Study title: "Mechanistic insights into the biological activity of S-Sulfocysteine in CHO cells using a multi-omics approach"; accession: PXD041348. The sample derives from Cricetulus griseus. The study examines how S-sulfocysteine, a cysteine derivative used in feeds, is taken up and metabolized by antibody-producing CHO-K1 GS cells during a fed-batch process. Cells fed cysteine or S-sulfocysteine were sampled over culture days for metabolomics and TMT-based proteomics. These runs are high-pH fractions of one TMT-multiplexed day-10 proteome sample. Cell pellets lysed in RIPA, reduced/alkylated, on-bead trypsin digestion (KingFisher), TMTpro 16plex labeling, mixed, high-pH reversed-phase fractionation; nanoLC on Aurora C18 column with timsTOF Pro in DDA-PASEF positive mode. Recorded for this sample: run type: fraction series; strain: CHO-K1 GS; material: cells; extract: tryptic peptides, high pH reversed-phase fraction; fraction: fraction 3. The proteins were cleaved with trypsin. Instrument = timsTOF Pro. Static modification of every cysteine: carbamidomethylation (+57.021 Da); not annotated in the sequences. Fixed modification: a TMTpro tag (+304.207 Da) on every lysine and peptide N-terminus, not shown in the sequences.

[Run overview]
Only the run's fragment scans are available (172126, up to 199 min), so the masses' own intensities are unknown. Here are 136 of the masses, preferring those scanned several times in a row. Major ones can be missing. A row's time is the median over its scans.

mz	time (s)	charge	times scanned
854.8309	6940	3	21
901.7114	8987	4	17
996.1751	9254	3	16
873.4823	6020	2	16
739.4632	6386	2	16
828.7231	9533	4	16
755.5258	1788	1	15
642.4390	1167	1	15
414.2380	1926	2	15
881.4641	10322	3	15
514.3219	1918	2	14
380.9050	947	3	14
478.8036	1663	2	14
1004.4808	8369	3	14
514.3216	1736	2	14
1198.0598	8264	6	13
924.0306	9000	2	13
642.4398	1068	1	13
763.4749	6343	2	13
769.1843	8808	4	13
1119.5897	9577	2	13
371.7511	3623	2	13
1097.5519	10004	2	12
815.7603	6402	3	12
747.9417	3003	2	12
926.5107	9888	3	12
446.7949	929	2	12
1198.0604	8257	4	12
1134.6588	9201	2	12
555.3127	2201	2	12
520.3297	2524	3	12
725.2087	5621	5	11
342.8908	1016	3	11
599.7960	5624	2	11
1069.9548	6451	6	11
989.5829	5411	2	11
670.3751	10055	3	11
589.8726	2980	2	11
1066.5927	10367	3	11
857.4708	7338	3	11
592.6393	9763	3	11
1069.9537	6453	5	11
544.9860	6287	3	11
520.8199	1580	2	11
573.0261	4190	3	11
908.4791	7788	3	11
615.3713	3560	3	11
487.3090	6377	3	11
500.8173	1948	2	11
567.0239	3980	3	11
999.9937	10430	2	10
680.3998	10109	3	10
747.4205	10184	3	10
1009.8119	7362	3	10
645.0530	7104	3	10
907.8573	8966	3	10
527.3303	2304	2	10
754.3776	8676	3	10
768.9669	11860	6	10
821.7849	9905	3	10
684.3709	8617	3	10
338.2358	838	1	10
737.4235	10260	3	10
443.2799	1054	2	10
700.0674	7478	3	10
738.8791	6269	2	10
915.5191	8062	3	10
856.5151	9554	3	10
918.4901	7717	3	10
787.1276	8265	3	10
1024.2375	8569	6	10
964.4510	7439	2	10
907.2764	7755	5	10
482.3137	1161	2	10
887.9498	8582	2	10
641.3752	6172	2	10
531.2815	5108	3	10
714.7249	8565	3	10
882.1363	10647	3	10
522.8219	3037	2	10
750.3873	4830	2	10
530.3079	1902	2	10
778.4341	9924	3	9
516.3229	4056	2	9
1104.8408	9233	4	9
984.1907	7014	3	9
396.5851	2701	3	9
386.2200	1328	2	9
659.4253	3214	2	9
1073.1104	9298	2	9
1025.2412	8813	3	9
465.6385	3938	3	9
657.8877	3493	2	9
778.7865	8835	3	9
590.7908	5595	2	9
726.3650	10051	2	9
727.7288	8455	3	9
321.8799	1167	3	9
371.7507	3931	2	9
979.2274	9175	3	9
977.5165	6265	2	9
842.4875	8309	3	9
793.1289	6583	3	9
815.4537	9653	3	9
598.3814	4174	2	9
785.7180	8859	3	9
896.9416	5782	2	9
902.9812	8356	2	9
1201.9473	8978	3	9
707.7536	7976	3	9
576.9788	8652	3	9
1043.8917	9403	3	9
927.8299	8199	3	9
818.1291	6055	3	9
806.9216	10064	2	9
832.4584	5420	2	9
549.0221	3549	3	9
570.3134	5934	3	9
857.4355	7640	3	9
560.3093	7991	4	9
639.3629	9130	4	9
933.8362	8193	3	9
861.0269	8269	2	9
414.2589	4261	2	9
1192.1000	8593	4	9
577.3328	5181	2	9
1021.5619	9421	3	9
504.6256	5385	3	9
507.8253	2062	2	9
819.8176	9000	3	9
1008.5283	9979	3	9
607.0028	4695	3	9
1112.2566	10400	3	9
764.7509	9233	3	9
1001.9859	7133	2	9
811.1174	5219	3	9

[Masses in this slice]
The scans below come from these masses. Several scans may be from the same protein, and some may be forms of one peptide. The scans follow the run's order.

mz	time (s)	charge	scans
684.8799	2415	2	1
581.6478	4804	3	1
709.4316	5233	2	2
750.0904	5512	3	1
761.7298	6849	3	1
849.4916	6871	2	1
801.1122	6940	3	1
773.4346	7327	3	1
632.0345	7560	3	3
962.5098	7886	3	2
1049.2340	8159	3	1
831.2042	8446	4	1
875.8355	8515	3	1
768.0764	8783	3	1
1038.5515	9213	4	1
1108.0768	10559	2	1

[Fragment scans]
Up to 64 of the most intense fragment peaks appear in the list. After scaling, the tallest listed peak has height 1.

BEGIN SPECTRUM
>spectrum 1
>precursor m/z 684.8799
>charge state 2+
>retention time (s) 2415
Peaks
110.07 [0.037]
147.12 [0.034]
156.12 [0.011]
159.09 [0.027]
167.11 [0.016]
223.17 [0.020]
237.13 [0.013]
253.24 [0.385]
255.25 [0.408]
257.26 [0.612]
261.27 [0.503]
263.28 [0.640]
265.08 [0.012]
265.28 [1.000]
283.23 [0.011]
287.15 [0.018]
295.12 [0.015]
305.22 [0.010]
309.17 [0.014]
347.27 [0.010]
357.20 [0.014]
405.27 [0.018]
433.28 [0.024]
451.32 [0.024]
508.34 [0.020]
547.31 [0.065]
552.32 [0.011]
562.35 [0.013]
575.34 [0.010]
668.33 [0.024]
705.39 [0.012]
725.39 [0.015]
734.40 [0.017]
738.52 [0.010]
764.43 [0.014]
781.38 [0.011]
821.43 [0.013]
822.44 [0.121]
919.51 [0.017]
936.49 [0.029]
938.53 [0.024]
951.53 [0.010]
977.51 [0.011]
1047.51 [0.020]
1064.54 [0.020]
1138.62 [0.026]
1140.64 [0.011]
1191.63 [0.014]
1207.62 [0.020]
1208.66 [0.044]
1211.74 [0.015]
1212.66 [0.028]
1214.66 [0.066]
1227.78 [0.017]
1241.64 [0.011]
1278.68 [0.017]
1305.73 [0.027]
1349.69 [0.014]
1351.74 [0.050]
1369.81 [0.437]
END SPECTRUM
Marked peaks: {"405.27": "a1", "451.32": "y1", "508.34": "y2", "547.31": "b2", "725.39": "y4", "822.44": "y5", "936.49": "y6"}
Sequence: QNPGCGK, probability 0.90

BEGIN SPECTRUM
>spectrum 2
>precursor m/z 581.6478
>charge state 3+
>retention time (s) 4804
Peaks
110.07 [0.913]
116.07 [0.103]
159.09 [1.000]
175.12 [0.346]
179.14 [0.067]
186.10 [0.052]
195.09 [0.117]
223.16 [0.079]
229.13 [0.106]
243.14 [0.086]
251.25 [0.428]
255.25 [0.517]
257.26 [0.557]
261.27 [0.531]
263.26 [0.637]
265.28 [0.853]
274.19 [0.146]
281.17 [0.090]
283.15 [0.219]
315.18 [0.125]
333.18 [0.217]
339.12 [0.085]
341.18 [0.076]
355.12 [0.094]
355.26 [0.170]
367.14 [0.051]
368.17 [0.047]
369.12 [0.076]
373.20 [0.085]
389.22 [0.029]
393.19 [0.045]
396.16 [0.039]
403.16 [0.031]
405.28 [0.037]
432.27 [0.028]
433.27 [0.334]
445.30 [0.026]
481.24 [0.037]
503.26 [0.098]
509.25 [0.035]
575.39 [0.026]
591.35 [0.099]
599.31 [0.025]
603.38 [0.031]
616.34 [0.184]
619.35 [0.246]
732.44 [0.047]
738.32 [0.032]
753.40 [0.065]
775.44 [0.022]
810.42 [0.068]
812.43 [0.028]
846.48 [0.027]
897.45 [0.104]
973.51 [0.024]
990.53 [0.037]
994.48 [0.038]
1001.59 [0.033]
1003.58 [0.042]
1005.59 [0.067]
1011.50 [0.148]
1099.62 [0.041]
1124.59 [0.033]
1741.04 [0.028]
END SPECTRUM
Marked peaks: {"110.07": "imm(H)", "159.09": "imm(W)", "175.12": "y1", "195.09": "internal-GH", "274.19": "y2", "389.22": "y3", "396.16": "internal-NSGH", "405.28": "a1", "433.27": "b1", "503.26": "y4", "591.35": "a2", "599.31": "y5-NH3", "616.34": "y5", "619.35": "b2", "732.44": "b3", "753.40": "y6", "810.42": "y7", "846.48": "b4", "897.45": "y8", "973.51": "b6-NH3", "990.53": "b6", "994.48": "y9-NH3", "1011.50": "y9", "1124.59": "y10"}
Sequence: QWLNSGHINDVR, probability 0.99

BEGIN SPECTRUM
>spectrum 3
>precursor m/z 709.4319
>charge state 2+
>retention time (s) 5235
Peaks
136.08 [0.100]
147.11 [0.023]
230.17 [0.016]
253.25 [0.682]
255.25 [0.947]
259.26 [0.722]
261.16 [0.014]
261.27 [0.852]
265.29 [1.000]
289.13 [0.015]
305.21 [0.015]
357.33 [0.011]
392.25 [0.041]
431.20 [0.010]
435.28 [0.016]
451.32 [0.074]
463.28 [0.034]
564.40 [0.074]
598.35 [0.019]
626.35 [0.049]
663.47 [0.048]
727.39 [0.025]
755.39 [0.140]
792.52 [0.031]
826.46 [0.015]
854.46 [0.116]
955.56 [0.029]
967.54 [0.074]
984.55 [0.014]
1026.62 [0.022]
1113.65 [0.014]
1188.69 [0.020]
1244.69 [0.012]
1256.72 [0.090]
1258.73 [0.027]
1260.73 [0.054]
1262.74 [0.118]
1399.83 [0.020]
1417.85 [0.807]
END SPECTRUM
Marked peaks: {"136.08": "imm(Y)", "305.21": "whole tag", "451.32": "y1", "564.40": "y2", "598.35": "a3", "626.35": "b3", "663.47": "y3", "727.39": "a4", "755.39": "b4", "792.52": "y4", "826.46": "a5", "854.46": "b5", "967.54": "b6", "1417.85": "precursor"}
Sequence: GYTEVLK, probability 0.55

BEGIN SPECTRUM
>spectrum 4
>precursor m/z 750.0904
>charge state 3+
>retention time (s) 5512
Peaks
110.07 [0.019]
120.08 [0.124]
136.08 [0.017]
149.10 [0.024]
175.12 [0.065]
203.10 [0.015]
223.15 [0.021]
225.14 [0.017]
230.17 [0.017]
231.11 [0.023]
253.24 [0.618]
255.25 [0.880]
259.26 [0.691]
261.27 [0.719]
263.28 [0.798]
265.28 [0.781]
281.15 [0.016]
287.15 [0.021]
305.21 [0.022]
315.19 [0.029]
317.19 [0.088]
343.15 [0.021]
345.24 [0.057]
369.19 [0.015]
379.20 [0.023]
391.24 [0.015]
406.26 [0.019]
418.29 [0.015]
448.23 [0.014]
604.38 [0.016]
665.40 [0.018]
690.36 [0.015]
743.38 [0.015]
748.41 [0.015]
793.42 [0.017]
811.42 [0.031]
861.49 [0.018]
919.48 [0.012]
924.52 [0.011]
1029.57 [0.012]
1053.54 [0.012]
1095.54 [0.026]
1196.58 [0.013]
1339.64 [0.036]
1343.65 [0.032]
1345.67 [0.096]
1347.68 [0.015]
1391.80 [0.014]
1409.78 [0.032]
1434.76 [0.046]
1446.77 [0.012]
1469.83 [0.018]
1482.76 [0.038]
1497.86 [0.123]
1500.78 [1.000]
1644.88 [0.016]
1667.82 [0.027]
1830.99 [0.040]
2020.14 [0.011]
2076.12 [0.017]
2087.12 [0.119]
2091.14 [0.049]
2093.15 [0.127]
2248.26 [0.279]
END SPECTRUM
Marked peaks: no assignments
Sequence: no confident match

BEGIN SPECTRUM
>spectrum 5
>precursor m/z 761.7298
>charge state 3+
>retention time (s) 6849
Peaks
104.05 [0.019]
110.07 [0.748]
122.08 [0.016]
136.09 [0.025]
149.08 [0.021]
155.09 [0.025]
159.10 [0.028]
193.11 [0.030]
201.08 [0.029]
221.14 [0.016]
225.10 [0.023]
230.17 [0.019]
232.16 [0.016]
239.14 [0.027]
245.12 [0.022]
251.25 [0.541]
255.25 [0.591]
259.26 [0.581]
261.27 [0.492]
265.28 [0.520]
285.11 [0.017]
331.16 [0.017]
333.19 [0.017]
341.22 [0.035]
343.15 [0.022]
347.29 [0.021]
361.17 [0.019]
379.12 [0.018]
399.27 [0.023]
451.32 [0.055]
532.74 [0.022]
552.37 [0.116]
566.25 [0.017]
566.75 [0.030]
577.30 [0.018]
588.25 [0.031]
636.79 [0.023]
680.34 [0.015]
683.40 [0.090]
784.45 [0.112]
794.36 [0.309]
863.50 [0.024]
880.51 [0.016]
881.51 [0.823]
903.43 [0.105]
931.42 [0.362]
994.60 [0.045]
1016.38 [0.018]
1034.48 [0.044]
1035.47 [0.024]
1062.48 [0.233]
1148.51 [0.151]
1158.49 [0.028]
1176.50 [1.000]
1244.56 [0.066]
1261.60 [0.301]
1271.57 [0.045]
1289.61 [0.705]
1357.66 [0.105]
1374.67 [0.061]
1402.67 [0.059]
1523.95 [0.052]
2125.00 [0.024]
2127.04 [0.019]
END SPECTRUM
Marked peaks: {"104.05": "imm(M)", "110.07": "imm(H)", "451.32": "y1", "552.37": "y2", "636.79": "b8-NH3²⁺", "683.40": "y3", "784.45": "y4", "794.36": "b4", "863.50": "y5-H2O", "881.51": "y5", "931.42": "b5", "994.60": "y6", "1148.51": "a7", "1158.49": "b7-H2O", "1176.50": "b7", "1271.57": "b8-H2O", "1374.67": "a9", "1402.67": "b9"}
Sequence: CVDDHMNLIPTMTK, probability 0.99

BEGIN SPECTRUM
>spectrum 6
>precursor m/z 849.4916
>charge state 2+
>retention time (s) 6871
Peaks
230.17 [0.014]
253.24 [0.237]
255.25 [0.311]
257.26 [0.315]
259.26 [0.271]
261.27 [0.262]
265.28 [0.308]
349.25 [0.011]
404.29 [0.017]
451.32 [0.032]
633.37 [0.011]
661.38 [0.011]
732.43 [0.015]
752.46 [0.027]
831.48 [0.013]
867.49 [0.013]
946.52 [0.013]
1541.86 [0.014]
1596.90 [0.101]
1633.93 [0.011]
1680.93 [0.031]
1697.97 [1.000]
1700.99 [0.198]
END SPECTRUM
Marked peaks: {"451.32": "y1", "661.38": "b3", "732.43": "b4", "752.46": "y4", "831.48": "b5", "867.49": "y5", "946.52": "b6", "1697.97": "precursor"}
Sequence: VQEAVDAMVK, probability 0.90

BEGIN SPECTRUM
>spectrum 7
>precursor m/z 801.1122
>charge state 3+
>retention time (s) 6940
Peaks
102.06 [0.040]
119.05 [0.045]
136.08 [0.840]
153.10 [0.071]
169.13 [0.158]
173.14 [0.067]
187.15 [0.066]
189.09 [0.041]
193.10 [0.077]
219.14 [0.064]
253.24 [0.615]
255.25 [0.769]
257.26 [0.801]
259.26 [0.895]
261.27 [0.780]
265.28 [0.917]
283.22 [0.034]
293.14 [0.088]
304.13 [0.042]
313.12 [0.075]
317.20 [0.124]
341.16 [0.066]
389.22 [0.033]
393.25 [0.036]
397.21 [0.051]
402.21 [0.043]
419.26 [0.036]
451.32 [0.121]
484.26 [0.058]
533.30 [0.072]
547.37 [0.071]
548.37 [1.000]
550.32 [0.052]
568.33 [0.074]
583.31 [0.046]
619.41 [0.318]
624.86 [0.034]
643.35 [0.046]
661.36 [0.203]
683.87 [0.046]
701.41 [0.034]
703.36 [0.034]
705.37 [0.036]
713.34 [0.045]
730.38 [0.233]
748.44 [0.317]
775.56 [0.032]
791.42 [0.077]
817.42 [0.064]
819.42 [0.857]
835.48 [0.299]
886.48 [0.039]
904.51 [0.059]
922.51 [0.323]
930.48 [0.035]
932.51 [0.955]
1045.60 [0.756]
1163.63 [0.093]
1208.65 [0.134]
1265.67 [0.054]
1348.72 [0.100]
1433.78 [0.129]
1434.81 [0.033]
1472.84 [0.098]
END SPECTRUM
Marked peaks: {"102.06": "imm(E)", "136.08": "imm(Y)", "419.26": "b1", "451.32": "y1", "533.30": "b2", "548.37": "y2", "619.41": "y3", "643.35": "b3-H2O", "661.36": "b3", "730.38": "b4-H2O", "748.44": "y4", "819.42": "b5", "835.48": "y5", "904.51": "y6-H2O", "922.51": "y6", "932.51": "b6", "1045.60": "b7", "1208.65": "b8", "1265.67": "b9", "1348.72": "b10-H2O"}
Sequence: NNQSALLYGTLSSEAPK, probability 0.99

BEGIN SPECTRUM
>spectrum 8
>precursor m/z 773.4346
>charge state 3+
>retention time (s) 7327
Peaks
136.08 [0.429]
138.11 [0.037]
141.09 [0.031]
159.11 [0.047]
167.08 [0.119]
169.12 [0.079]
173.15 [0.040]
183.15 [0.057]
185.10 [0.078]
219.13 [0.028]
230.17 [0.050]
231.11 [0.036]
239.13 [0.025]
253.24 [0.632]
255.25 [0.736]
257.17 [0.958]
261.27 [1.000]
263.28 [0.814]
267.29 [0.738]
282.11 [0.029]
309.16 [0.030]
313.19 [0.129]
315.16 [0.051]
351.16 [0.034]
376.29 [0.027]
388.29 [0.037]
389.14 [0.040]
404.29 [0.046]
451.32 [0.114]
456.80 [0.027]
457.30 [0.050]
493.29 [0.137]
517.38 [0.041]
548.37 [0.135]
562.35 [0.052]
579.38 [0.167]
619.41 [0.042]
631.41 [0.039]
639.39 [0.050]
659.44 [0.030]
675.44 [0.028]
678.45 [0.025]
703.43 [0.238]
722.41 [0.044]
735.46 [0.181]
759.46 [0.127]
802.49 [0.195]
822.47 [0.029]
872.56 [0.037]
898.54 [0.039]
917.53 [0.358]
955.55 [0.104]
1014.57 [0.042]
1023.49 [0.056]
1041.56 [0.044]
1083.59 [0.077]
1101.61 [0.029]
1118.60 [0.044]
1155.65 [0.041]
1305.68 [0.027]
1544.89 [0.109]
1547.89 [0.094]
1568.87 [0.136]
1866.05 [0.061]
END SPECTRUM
Marked peaks: {"136.08": "imm(Y)", "451.32": "y1", "493.29": "b2", "562.35": "a3", "579.38": "y2", "675.44": "a4", "678.45": "y3", "703.43": "b4", "735.46": "y4", "802.49": "b5", "898.54": "y5", "917.53": "b6", "955.55": "y6", "1014.57": "b7", "1083.59": "b8-H2O", "1101.61": "b8", "1118.60": "y7"}
Sequence: STPLVDPSVYGYGVQK, probability 0.99

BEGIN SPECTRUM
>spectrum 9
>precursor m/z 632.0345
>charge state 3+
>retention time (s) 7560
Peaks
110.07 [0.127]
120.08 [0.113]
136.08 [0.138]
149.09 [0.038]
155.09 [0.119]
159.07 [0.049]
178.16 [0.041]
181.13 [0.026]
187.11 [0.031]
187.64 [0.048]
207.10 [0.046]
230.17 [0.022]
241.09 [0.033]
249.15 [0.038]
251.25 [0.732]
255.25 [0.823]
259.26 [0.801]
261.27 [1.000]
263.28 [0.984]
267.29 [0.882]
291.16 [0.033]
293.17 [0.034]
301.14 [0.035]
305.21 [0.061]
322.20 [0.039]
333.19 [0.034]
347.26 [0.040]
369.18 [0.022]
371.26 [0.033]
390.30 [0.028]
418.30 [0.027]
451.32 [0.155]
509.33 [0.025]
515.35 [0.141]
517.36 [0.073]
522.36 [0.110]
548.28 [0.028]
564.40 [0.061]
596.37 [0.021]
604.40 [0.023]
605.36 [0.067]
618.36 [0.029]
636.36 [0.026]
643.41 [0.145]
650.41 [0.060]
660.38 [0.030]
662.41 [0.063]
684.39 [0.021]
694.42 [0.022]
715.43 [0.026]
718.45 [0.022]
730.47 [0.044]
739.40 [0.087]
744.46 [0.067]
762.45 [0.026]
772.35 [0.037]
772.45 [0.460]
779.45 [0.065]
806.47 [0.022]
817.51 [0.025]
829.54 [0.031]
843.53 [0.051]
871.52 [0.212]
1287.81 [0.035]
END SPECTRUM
Marked peaks: {"305.21": "whole tag", "451.32": "y1", "515.35": "b2", "522.36": "y2", "643.41": "b3", "650.41": "y3", "744.46": "a4", "772.45": "b4", "779.45": "y4", "843.53": "a5", "871.52": "b5"}
Sequence: PLQEVIMEQAK, probability 0.99

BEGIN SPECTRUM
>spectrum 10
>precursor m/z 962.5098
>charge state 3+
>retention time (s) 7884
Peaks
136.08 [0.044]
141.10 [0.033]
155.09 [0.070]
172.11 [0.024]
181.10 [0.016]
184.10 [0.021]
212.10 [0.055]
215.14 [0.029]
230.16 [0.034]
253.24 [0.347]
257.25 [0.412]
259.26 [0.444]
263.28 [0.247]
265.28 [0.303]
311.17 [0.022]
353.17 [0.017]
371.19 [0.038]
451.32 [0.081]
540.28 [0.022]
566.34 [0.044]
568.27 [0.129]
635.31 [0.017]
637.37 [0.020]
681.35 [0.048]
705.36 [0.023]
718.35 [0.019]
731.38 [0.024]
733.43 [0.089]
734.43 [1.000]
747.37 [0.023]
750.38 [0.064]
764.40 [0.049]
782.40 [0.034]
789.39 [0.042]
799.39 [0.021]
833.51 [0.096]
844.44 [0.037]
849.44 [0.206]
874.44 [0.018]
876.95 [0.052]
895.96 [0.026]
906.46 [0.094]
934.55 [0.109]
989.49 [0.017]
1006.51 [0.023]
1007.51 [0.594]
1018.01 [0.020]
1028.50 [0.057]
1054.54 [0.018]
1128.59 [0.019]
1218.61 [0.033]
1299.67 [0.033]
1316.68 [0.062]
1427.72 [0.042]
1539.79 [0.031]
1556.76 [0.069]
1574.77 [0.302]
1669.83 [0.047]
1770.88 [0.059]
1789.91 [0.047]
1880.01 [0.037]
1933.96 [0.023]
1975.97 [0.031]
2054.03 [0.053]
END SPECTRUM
Marked peaks: {"136.08": "imm(Y)", "212.10": "internal-PGG", "215.14": "internal-IT", "371.19": "internal-QEI", "451.32": "y1", "566.34": "y2", "568.27": "internal-PGGVQE", "637.37": "y3", "734.43": "y4", "750.38": "b4", "833.51": "y5", "849.44": "b5", "906.46": "b6", "934.55": "y6", "989.49": "b7-H2O", "1007.51": "b7", "1218.61": "b10", "1299.67": "b11-H2O", "1427.72": "b12-H2O", "1556.76": "b13-H2O", "1574.77": "b13", "1669.83": "b14-H2O", "1770.88": "b15-H2O", "1933.96": "b16-H2O"}
Sequence: GDWSVGTPGGVQEITYTVPADK, probability 0.99

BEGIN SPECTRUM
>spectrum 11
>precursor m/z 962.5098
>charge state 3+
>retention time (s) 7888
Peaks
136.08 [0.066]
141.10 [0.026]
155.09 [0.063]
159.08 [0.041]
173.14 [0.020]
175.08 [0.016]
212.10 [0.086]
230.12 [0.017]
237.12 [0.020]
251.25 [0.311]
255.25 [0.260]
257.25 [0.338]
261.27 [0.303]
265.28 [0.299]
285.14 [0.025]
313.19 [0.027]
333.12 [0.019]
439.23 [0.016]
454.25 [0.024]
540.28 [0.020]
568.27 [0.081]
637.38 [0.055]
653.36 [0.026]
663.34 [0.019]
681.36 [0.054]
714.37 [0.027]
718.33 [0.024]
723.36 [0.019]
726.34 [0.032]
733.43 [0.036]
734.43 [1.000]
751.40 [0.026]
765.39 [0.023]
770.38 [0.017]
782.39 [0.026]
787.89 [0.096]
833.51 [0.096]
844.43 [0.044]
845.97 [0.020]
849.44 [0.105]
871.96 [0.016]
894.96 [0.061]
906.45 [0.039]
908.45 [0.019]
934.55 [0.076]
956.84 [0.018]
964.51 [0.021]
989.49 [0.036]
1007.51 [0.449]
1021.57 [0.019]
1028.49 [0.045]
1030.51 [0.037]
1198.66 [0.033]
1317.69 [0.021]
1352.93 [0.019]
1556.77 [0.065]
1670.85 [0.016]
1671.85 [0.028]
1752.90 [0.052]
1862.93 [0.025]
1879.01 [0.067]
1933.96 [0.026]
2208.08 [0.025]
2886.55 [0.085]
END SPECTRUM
The same precursor as scan 10 and at about the same time. Recurring here: that scan's b5, b7, y3, y4, y5 and y6.
Marked peaks: {"136.08": "imm(Y)", "159.08": "internal-GT", "212.10": "internal-PGG", "439.23": "internal-PGGVQ", "568.27": "internal-PGGVQE", "637.38": "y3", "663.34": "b3", "734.43": "y4", "833.51": "y5", "849.44": "b5", "934.55": "y6", "956.84": "precursor-NH3³⁺", "989.49": "b7-H2O", "1007.51": "b7", "1198.66": "y8", "1556.77": "b13-H2O", "1879.01": "y15", "1933.96": "b16-H2O"}
Sequence: GDWSVGTPGGVQEITYTVPADK, probability 0.90

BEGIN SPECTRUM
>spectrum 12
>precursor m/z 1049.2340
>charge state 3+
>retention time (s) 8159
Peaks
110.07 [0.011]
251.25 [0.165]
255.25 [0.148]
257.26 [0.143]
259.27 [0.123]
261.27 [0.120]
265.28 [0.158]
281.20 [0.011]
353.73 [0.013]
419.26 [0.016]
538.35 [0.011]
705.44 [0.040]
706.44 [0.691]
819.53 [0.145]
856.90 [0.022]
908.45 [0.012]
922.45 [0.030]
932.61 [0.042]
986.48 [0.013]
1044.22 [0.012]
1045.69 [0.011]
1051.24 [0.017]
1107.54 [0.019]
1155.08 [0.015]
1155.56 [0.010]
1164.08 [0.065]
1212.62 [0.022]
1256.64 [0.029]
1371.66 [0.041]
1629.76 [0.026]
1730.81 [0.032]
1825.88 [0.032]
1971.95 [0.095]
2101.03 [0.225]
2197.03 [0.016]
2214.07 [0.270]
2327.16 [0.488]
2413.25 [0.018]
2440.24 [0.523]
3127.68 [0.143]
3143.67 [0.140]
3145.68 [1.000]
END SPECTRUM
Marked peaks: {"110.07": "imm(H)", "353.73": "y4²⁺", "419.26": "b1", "538.35": "y2", "706.44": "y4", "819.53": "y5", "856.90": "b14-H2O²⁺", "922.45": "b15²⁺", "932.61": "y6", "986.48": "b16²⁺", "1045.69": "y7", "1107.54": "b18²⁺", "1155.08": "b19-H2O²⁺", "1155.56": "b19-NH3²⁺", "1164.08": "b19²⁺", "1256.64": "b9", "1371.66": "b10", "1629.76": "b13", "1730.81": "b14", "1825.88": "b15-H2O", "1971.95": "b16", "2197.03": "b18-NH3", "2214.07": "b18", "2327.16": "b19", "2440.24": "b20", "3145.68": "precursor"}
Sequence: NGPGFHNDIDGNSTIQELLIPASK, probability 0.99

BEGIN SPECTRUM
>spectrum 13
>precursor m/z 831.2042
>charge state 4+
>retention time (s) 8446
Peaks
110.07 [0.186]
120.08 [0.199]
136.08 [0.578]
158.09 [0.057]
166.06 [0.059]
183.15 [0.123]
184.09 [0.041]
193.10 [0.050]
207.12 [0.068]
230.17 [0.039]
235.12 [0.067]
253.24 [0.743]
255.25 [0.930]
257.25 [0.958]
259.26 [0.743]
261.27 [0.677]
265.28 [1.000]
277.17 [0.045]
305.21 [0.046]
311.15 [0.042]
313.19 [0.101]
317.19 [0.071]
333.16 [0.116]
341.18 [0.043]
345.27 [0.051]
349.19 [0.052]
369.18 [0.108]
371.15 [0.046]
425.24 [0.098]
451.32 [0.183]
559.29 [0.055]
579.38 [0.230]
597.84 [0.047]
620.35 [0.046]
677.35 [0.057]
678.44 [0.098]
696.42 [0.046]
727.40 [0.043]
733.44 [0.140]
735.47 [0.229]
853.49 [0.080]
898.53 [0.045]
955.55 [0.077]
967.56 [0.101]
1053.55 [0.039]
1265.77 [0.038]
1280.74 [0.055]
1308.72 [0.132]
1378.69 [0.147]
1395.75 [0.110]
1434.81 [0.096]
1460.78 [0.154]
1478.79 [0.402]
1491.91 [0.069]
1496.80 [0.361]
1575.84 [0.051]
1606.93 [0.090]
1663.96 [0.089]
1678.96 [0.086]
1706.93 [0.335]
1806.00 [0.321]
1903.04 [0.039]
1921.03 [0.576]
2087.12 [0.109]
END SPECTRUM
Compared with scan 8, the neutral mass is about 1003.51 Da heavier. Shared peaks include scan 8's y1, y2, y3, y4, y5 and y6. Moved by the same mass: scan 8's b2 to 1496.80 (b11 here), b4 to 1706.93 (b13 here), b5 to 1806.00 (b14 here), b6 to 1921.03 (b15 here).
Marked peaks: {"110.07": "imm(H)", "136.08": "imm(Y)", "305.21": "whole tag", "425.24": "internal-PLVD", "451.32": "y1", "579.38": "y2", "597.84": "b8²⁺", "620.35": "b3", "678.44": "y3", "733.44": "b4", "735.47": "y4", "898.53": "y5", "955.55": "y6", "967.56": "b6", "1308.72": "b9", "1395.75": "b10", "1478.79": "b11-H2O", "1496.80": "b11", "1575.84": "b12-H2O", "1706.93": "b13", "1806.00": "b14", "1903.04": "b15-H2O", "1921.03": "b15", "2087.12": "b17-H2O"}
Sequence: IDSIPHLNNSTPLVDPSVYGYGVQK, probability 0.99

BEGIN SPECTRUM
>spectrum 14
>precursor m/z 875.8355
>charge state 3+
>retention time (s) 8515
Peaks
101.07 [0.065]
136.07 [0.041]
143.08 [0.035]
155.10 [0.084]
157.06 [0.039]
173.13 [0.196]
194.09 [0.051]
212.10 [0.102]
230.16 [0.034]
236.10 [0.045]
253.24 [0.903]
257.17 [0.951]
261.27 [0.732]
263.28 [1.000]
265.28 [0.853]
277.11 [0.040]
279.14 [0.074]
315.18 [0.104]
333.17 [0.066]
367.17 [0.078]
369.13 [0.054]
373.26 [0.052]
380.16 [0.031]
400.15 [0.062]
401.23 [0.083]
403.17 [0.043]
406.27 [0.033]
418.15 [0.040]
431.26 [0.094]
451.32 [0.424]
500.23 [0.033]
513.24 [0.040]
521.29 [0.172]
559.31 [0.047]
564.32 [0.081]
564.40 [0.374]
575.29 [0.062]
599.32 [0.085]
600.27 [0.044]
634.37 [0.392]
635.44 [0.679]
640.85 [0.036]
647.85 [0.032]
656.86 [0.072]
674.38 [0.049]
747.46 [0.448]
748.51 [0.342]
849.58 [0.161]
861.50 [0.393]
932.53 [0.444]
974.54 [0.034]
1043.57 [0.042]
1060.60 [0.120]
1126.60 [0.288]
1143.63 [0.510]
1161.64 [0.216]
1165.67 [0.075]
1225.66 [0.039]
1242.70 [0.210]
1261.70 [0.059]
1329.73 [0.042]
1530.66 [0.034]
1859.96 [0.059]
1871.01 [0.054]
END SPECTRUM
Marked peaks: {"406.27": "b1", "418.15": "internal-SNDT", "451.32": "y1", "521.29": "b2", "564.40": "y2", "634.37": "b3", "635.44": "y3", "747.46": "b4", "849.58": "y5", "861.50": "b5", "932.53": "b6", "1043.57": "b7-NH3", "1060.60": "b7", "1143.63": "b8-H2O", "1161.64": "b8", "1165.67": "y8", "1242.70": "b9-H2O", "1329.73": "b10-H2O", "1859.96": "b15-H2O"}
Sequence: TDILNAQTVSLSNDTIAIK, probability 0.99

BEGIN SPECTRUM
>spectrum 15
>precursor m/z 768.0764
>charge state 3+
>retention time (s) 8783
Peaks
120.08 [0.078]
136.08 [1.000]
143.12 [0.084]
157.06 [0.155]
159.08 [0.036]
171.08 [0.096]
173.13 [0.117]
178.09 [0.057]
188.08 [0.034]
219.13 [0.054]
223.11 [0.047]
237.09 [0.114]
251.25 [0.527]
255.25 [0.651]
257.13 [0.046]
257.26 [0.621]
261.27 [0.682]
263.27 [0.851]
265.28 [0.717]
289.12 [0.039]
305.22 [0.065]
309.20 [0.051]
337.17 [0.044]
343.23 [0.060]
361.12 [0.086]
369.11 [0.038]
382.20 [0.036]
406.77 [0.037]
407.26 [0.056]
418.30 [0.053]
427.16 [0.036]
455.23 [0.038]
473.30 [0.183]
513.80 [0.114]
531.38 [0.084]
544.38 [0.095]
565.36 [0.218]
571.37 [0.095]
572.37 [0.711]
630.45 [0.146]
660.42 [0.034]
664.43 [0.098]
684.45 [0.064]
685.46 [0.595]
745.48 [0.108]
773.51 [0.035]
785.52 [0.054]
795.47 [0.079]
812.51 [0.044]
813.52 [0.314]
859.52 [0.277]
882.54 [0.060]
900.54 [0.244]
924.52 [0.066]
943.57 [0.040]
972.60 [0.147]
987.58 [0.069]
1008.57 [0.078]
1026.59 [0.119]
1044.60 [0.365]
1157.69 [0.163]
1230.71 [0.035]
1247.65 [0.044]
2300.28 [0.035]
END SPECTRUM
Marked peaks: {"305.22": "whole tag", "418.30": "b1", "531.38": "b2", "565.36": "y2", "630.45": "b3", "664.43": "y3", "745.48": "b4", "795.47": "y4", "859.52": "b5", "924.52": "y5", "972.60": "b6", "1247.65": "b8"}
Sequence: ILVDNLCDMEMVNK, probability 0.90

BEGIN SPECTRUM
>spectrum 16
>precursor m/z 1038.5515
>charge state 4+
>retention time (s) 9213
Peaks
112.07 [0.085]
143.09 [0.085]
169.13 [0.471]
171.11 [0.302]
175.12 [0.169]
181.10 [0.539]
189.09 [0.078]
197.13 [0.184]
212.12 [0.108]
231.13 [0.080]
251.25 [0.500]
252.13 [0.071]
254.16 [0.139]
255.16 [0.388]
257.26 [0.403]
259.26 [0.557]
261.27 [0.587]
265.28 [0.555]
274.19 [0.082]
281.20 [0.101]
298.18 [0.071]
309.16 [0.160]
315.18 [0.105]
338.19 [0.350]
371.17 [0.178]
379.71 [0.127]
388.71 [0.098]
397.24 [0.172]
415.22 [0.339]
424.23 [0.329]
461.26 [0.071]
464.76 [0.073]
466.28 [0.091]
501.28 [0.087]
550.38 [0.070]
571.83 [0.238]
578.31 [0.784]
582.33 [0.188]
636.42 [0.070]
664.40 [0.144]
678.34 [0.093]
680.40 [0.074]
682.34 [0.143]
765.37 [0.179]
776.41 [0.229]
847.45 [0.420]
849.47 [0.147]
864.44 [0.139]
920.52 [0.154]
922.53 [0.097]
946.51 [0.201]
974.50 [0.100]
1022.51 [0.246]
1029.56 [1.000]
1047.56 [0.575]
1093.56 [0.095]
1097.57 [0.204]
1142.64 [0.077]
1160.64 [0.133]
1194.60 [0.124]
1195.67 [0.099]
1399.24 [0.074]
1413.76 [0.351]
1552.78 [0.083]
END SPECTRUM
Marked peaks: {"175.12": "y1", "274.19": "y2", "298.18": "internal-PTV", "397.24": "internal-PTVV", "578.31": "b3", "582.33": "internal-PTVVNA", "678.34": "y6", "765.37": "y7", "776.41": "b5", "847.45": "b6", "864.44": "y8", "946.51": "b7", "1022.51": "y10", "1029.56": "b8-H2O", "1047.56": "b8", "1093.56": "y11", "1142.64": "b9-H2O", "1160.64": "b9", "1194.60": "y12"}
Sequence: DSAPTAVTIPVAPTVVNAAASTTTLTTTTAGTVSSTSEVR, probability 0.90

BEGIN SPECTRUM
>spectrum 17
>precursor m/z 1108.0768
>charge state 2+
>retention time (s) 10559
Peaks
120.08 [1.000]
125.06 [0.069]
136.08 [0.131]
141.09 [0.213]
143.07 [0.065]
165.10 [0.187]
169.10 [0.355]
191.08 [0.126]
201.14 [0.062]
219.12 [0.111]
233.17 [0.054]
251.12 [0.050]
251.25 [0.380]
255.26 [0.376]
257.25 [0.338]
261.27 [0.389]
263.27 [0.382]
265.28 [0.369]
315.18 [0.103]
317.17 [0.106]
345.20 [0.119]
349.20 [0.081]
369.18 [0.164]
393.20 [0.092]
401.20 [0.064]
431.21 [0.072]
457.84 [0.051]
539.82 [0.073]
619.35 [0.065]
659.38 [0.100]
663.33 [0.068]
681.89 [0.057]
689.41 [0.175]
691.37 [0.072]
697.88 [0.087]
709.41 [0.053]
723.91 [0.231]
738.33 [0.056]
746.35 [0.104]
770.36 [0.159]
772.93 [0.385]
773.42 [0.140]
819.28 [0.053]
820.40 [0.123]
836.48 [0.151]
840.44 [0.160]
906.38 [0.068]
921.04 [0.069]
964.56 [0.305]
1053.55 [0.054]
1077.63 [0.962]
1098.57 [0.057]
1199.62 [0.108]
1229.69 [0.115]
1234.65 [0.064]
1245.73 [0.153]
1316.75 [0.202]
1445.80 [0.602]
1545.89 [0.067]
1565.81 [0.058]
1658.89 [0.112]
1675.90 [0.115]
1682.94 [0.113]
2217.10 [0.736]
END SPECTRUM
Marked peaks: {"120.08": "imm(F)", "369.18": "internal-PAAE", "689.41": "b4", "770.36": "y6", "836.48": "b5", "964.56": "b6", "1077.63": "b7", "1245.73": "b9", "1316.75": "b10", "1445.80": "b11", "1658.89": "b13-NH3", "1675.90": "b13"}
Sequence: IAEAFQLPAAEVMFCTL, probability 0.99

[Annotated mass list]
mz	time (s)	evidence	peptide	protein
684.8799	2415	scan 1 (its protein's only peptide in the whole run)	QNPGCGK	Dclre1c (rests on one peptide)
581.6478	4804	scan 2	QWLNSGHINDVR	Protein phosphatase 1 regulatory subunit (A0A8C2MEI0)
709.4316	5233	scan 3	GYTEVLK (uncertain)	Protein phosphatase 1 regulatory subunit (A0A8C2MEI0), if the peptide is right
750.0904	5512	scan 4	not assigned	-
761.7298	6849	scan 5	CVDDHMNLIPTMTK	Fam136a
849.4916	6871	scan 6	VQEAVDAMVK	Fam136a
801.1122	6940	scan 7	NNQSALLYGTLSSEAPK	Ndufaf1
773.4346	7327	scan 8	STPLVDPSVYGYGVQK	Fubp3
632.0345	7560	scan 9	PLQEVIMEQAK	Ndufaf1
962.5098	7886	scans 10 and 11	GDWSVGTPGGVQEITYTVPADK	Fubp3
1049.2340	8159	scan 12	NGPGFHNDIDGNSTIQELLIPASK	Fubp3
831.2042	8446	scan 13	IDSIPHLNNSTPLVDPSVYGYGVQK	Fubp3
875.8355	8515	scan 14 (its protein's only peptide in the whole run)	TDILNAQTVSLSNDTIAIK	Ift80 (rests on one peptide)
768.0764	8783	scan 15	ILVDNLCDMEMVNK	Protein phosphatase 1 regulatory subunit (A0A8C2MEI0)
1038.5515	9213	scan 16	DSAPTAVTIPVAPTVVNAAASTTTLTTTTAGTVSSTSEVR	Protein phosphatase 1 regulatory subunit (A0A8C2MEI0)
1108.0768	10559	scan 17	IAEAFQLPAAEVMFCTL	Prostaglandin E2 receptor EP1 subtype (A0A061I954)

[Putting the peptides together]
- Scans 2, 15 and 16: 3 peptides of Protein phosphatase 1 regulatory subunit (A0A8C2MEI0). These scans cover residues 183-194, 250-263 and 624-663 of its 1038 residues. Scan 3 may belong here too.
- Scans 5 and 6: 2 peptides of Protein FAM136A (Fam136a, A0A3L7GSN2). These scans cover residues 9-18 and 114-127 of its 138 residues.
- Scans 7 and 9: 2 peptides of Complex I intermediate-associated protein 30, mitochondrial (Ndufaf1, G3H103). These scans cover residues 113-123 and 158-174 of its 329 residues.
- Scans 8, 10, 11, 12 and 13: 4 peptides of Far upstream element-binding protein 3 isoform X3 (Fubp3, A0A9J7G9H8). These scans cover residues 33-57, 150-173 and 344-365 of its 574 residues.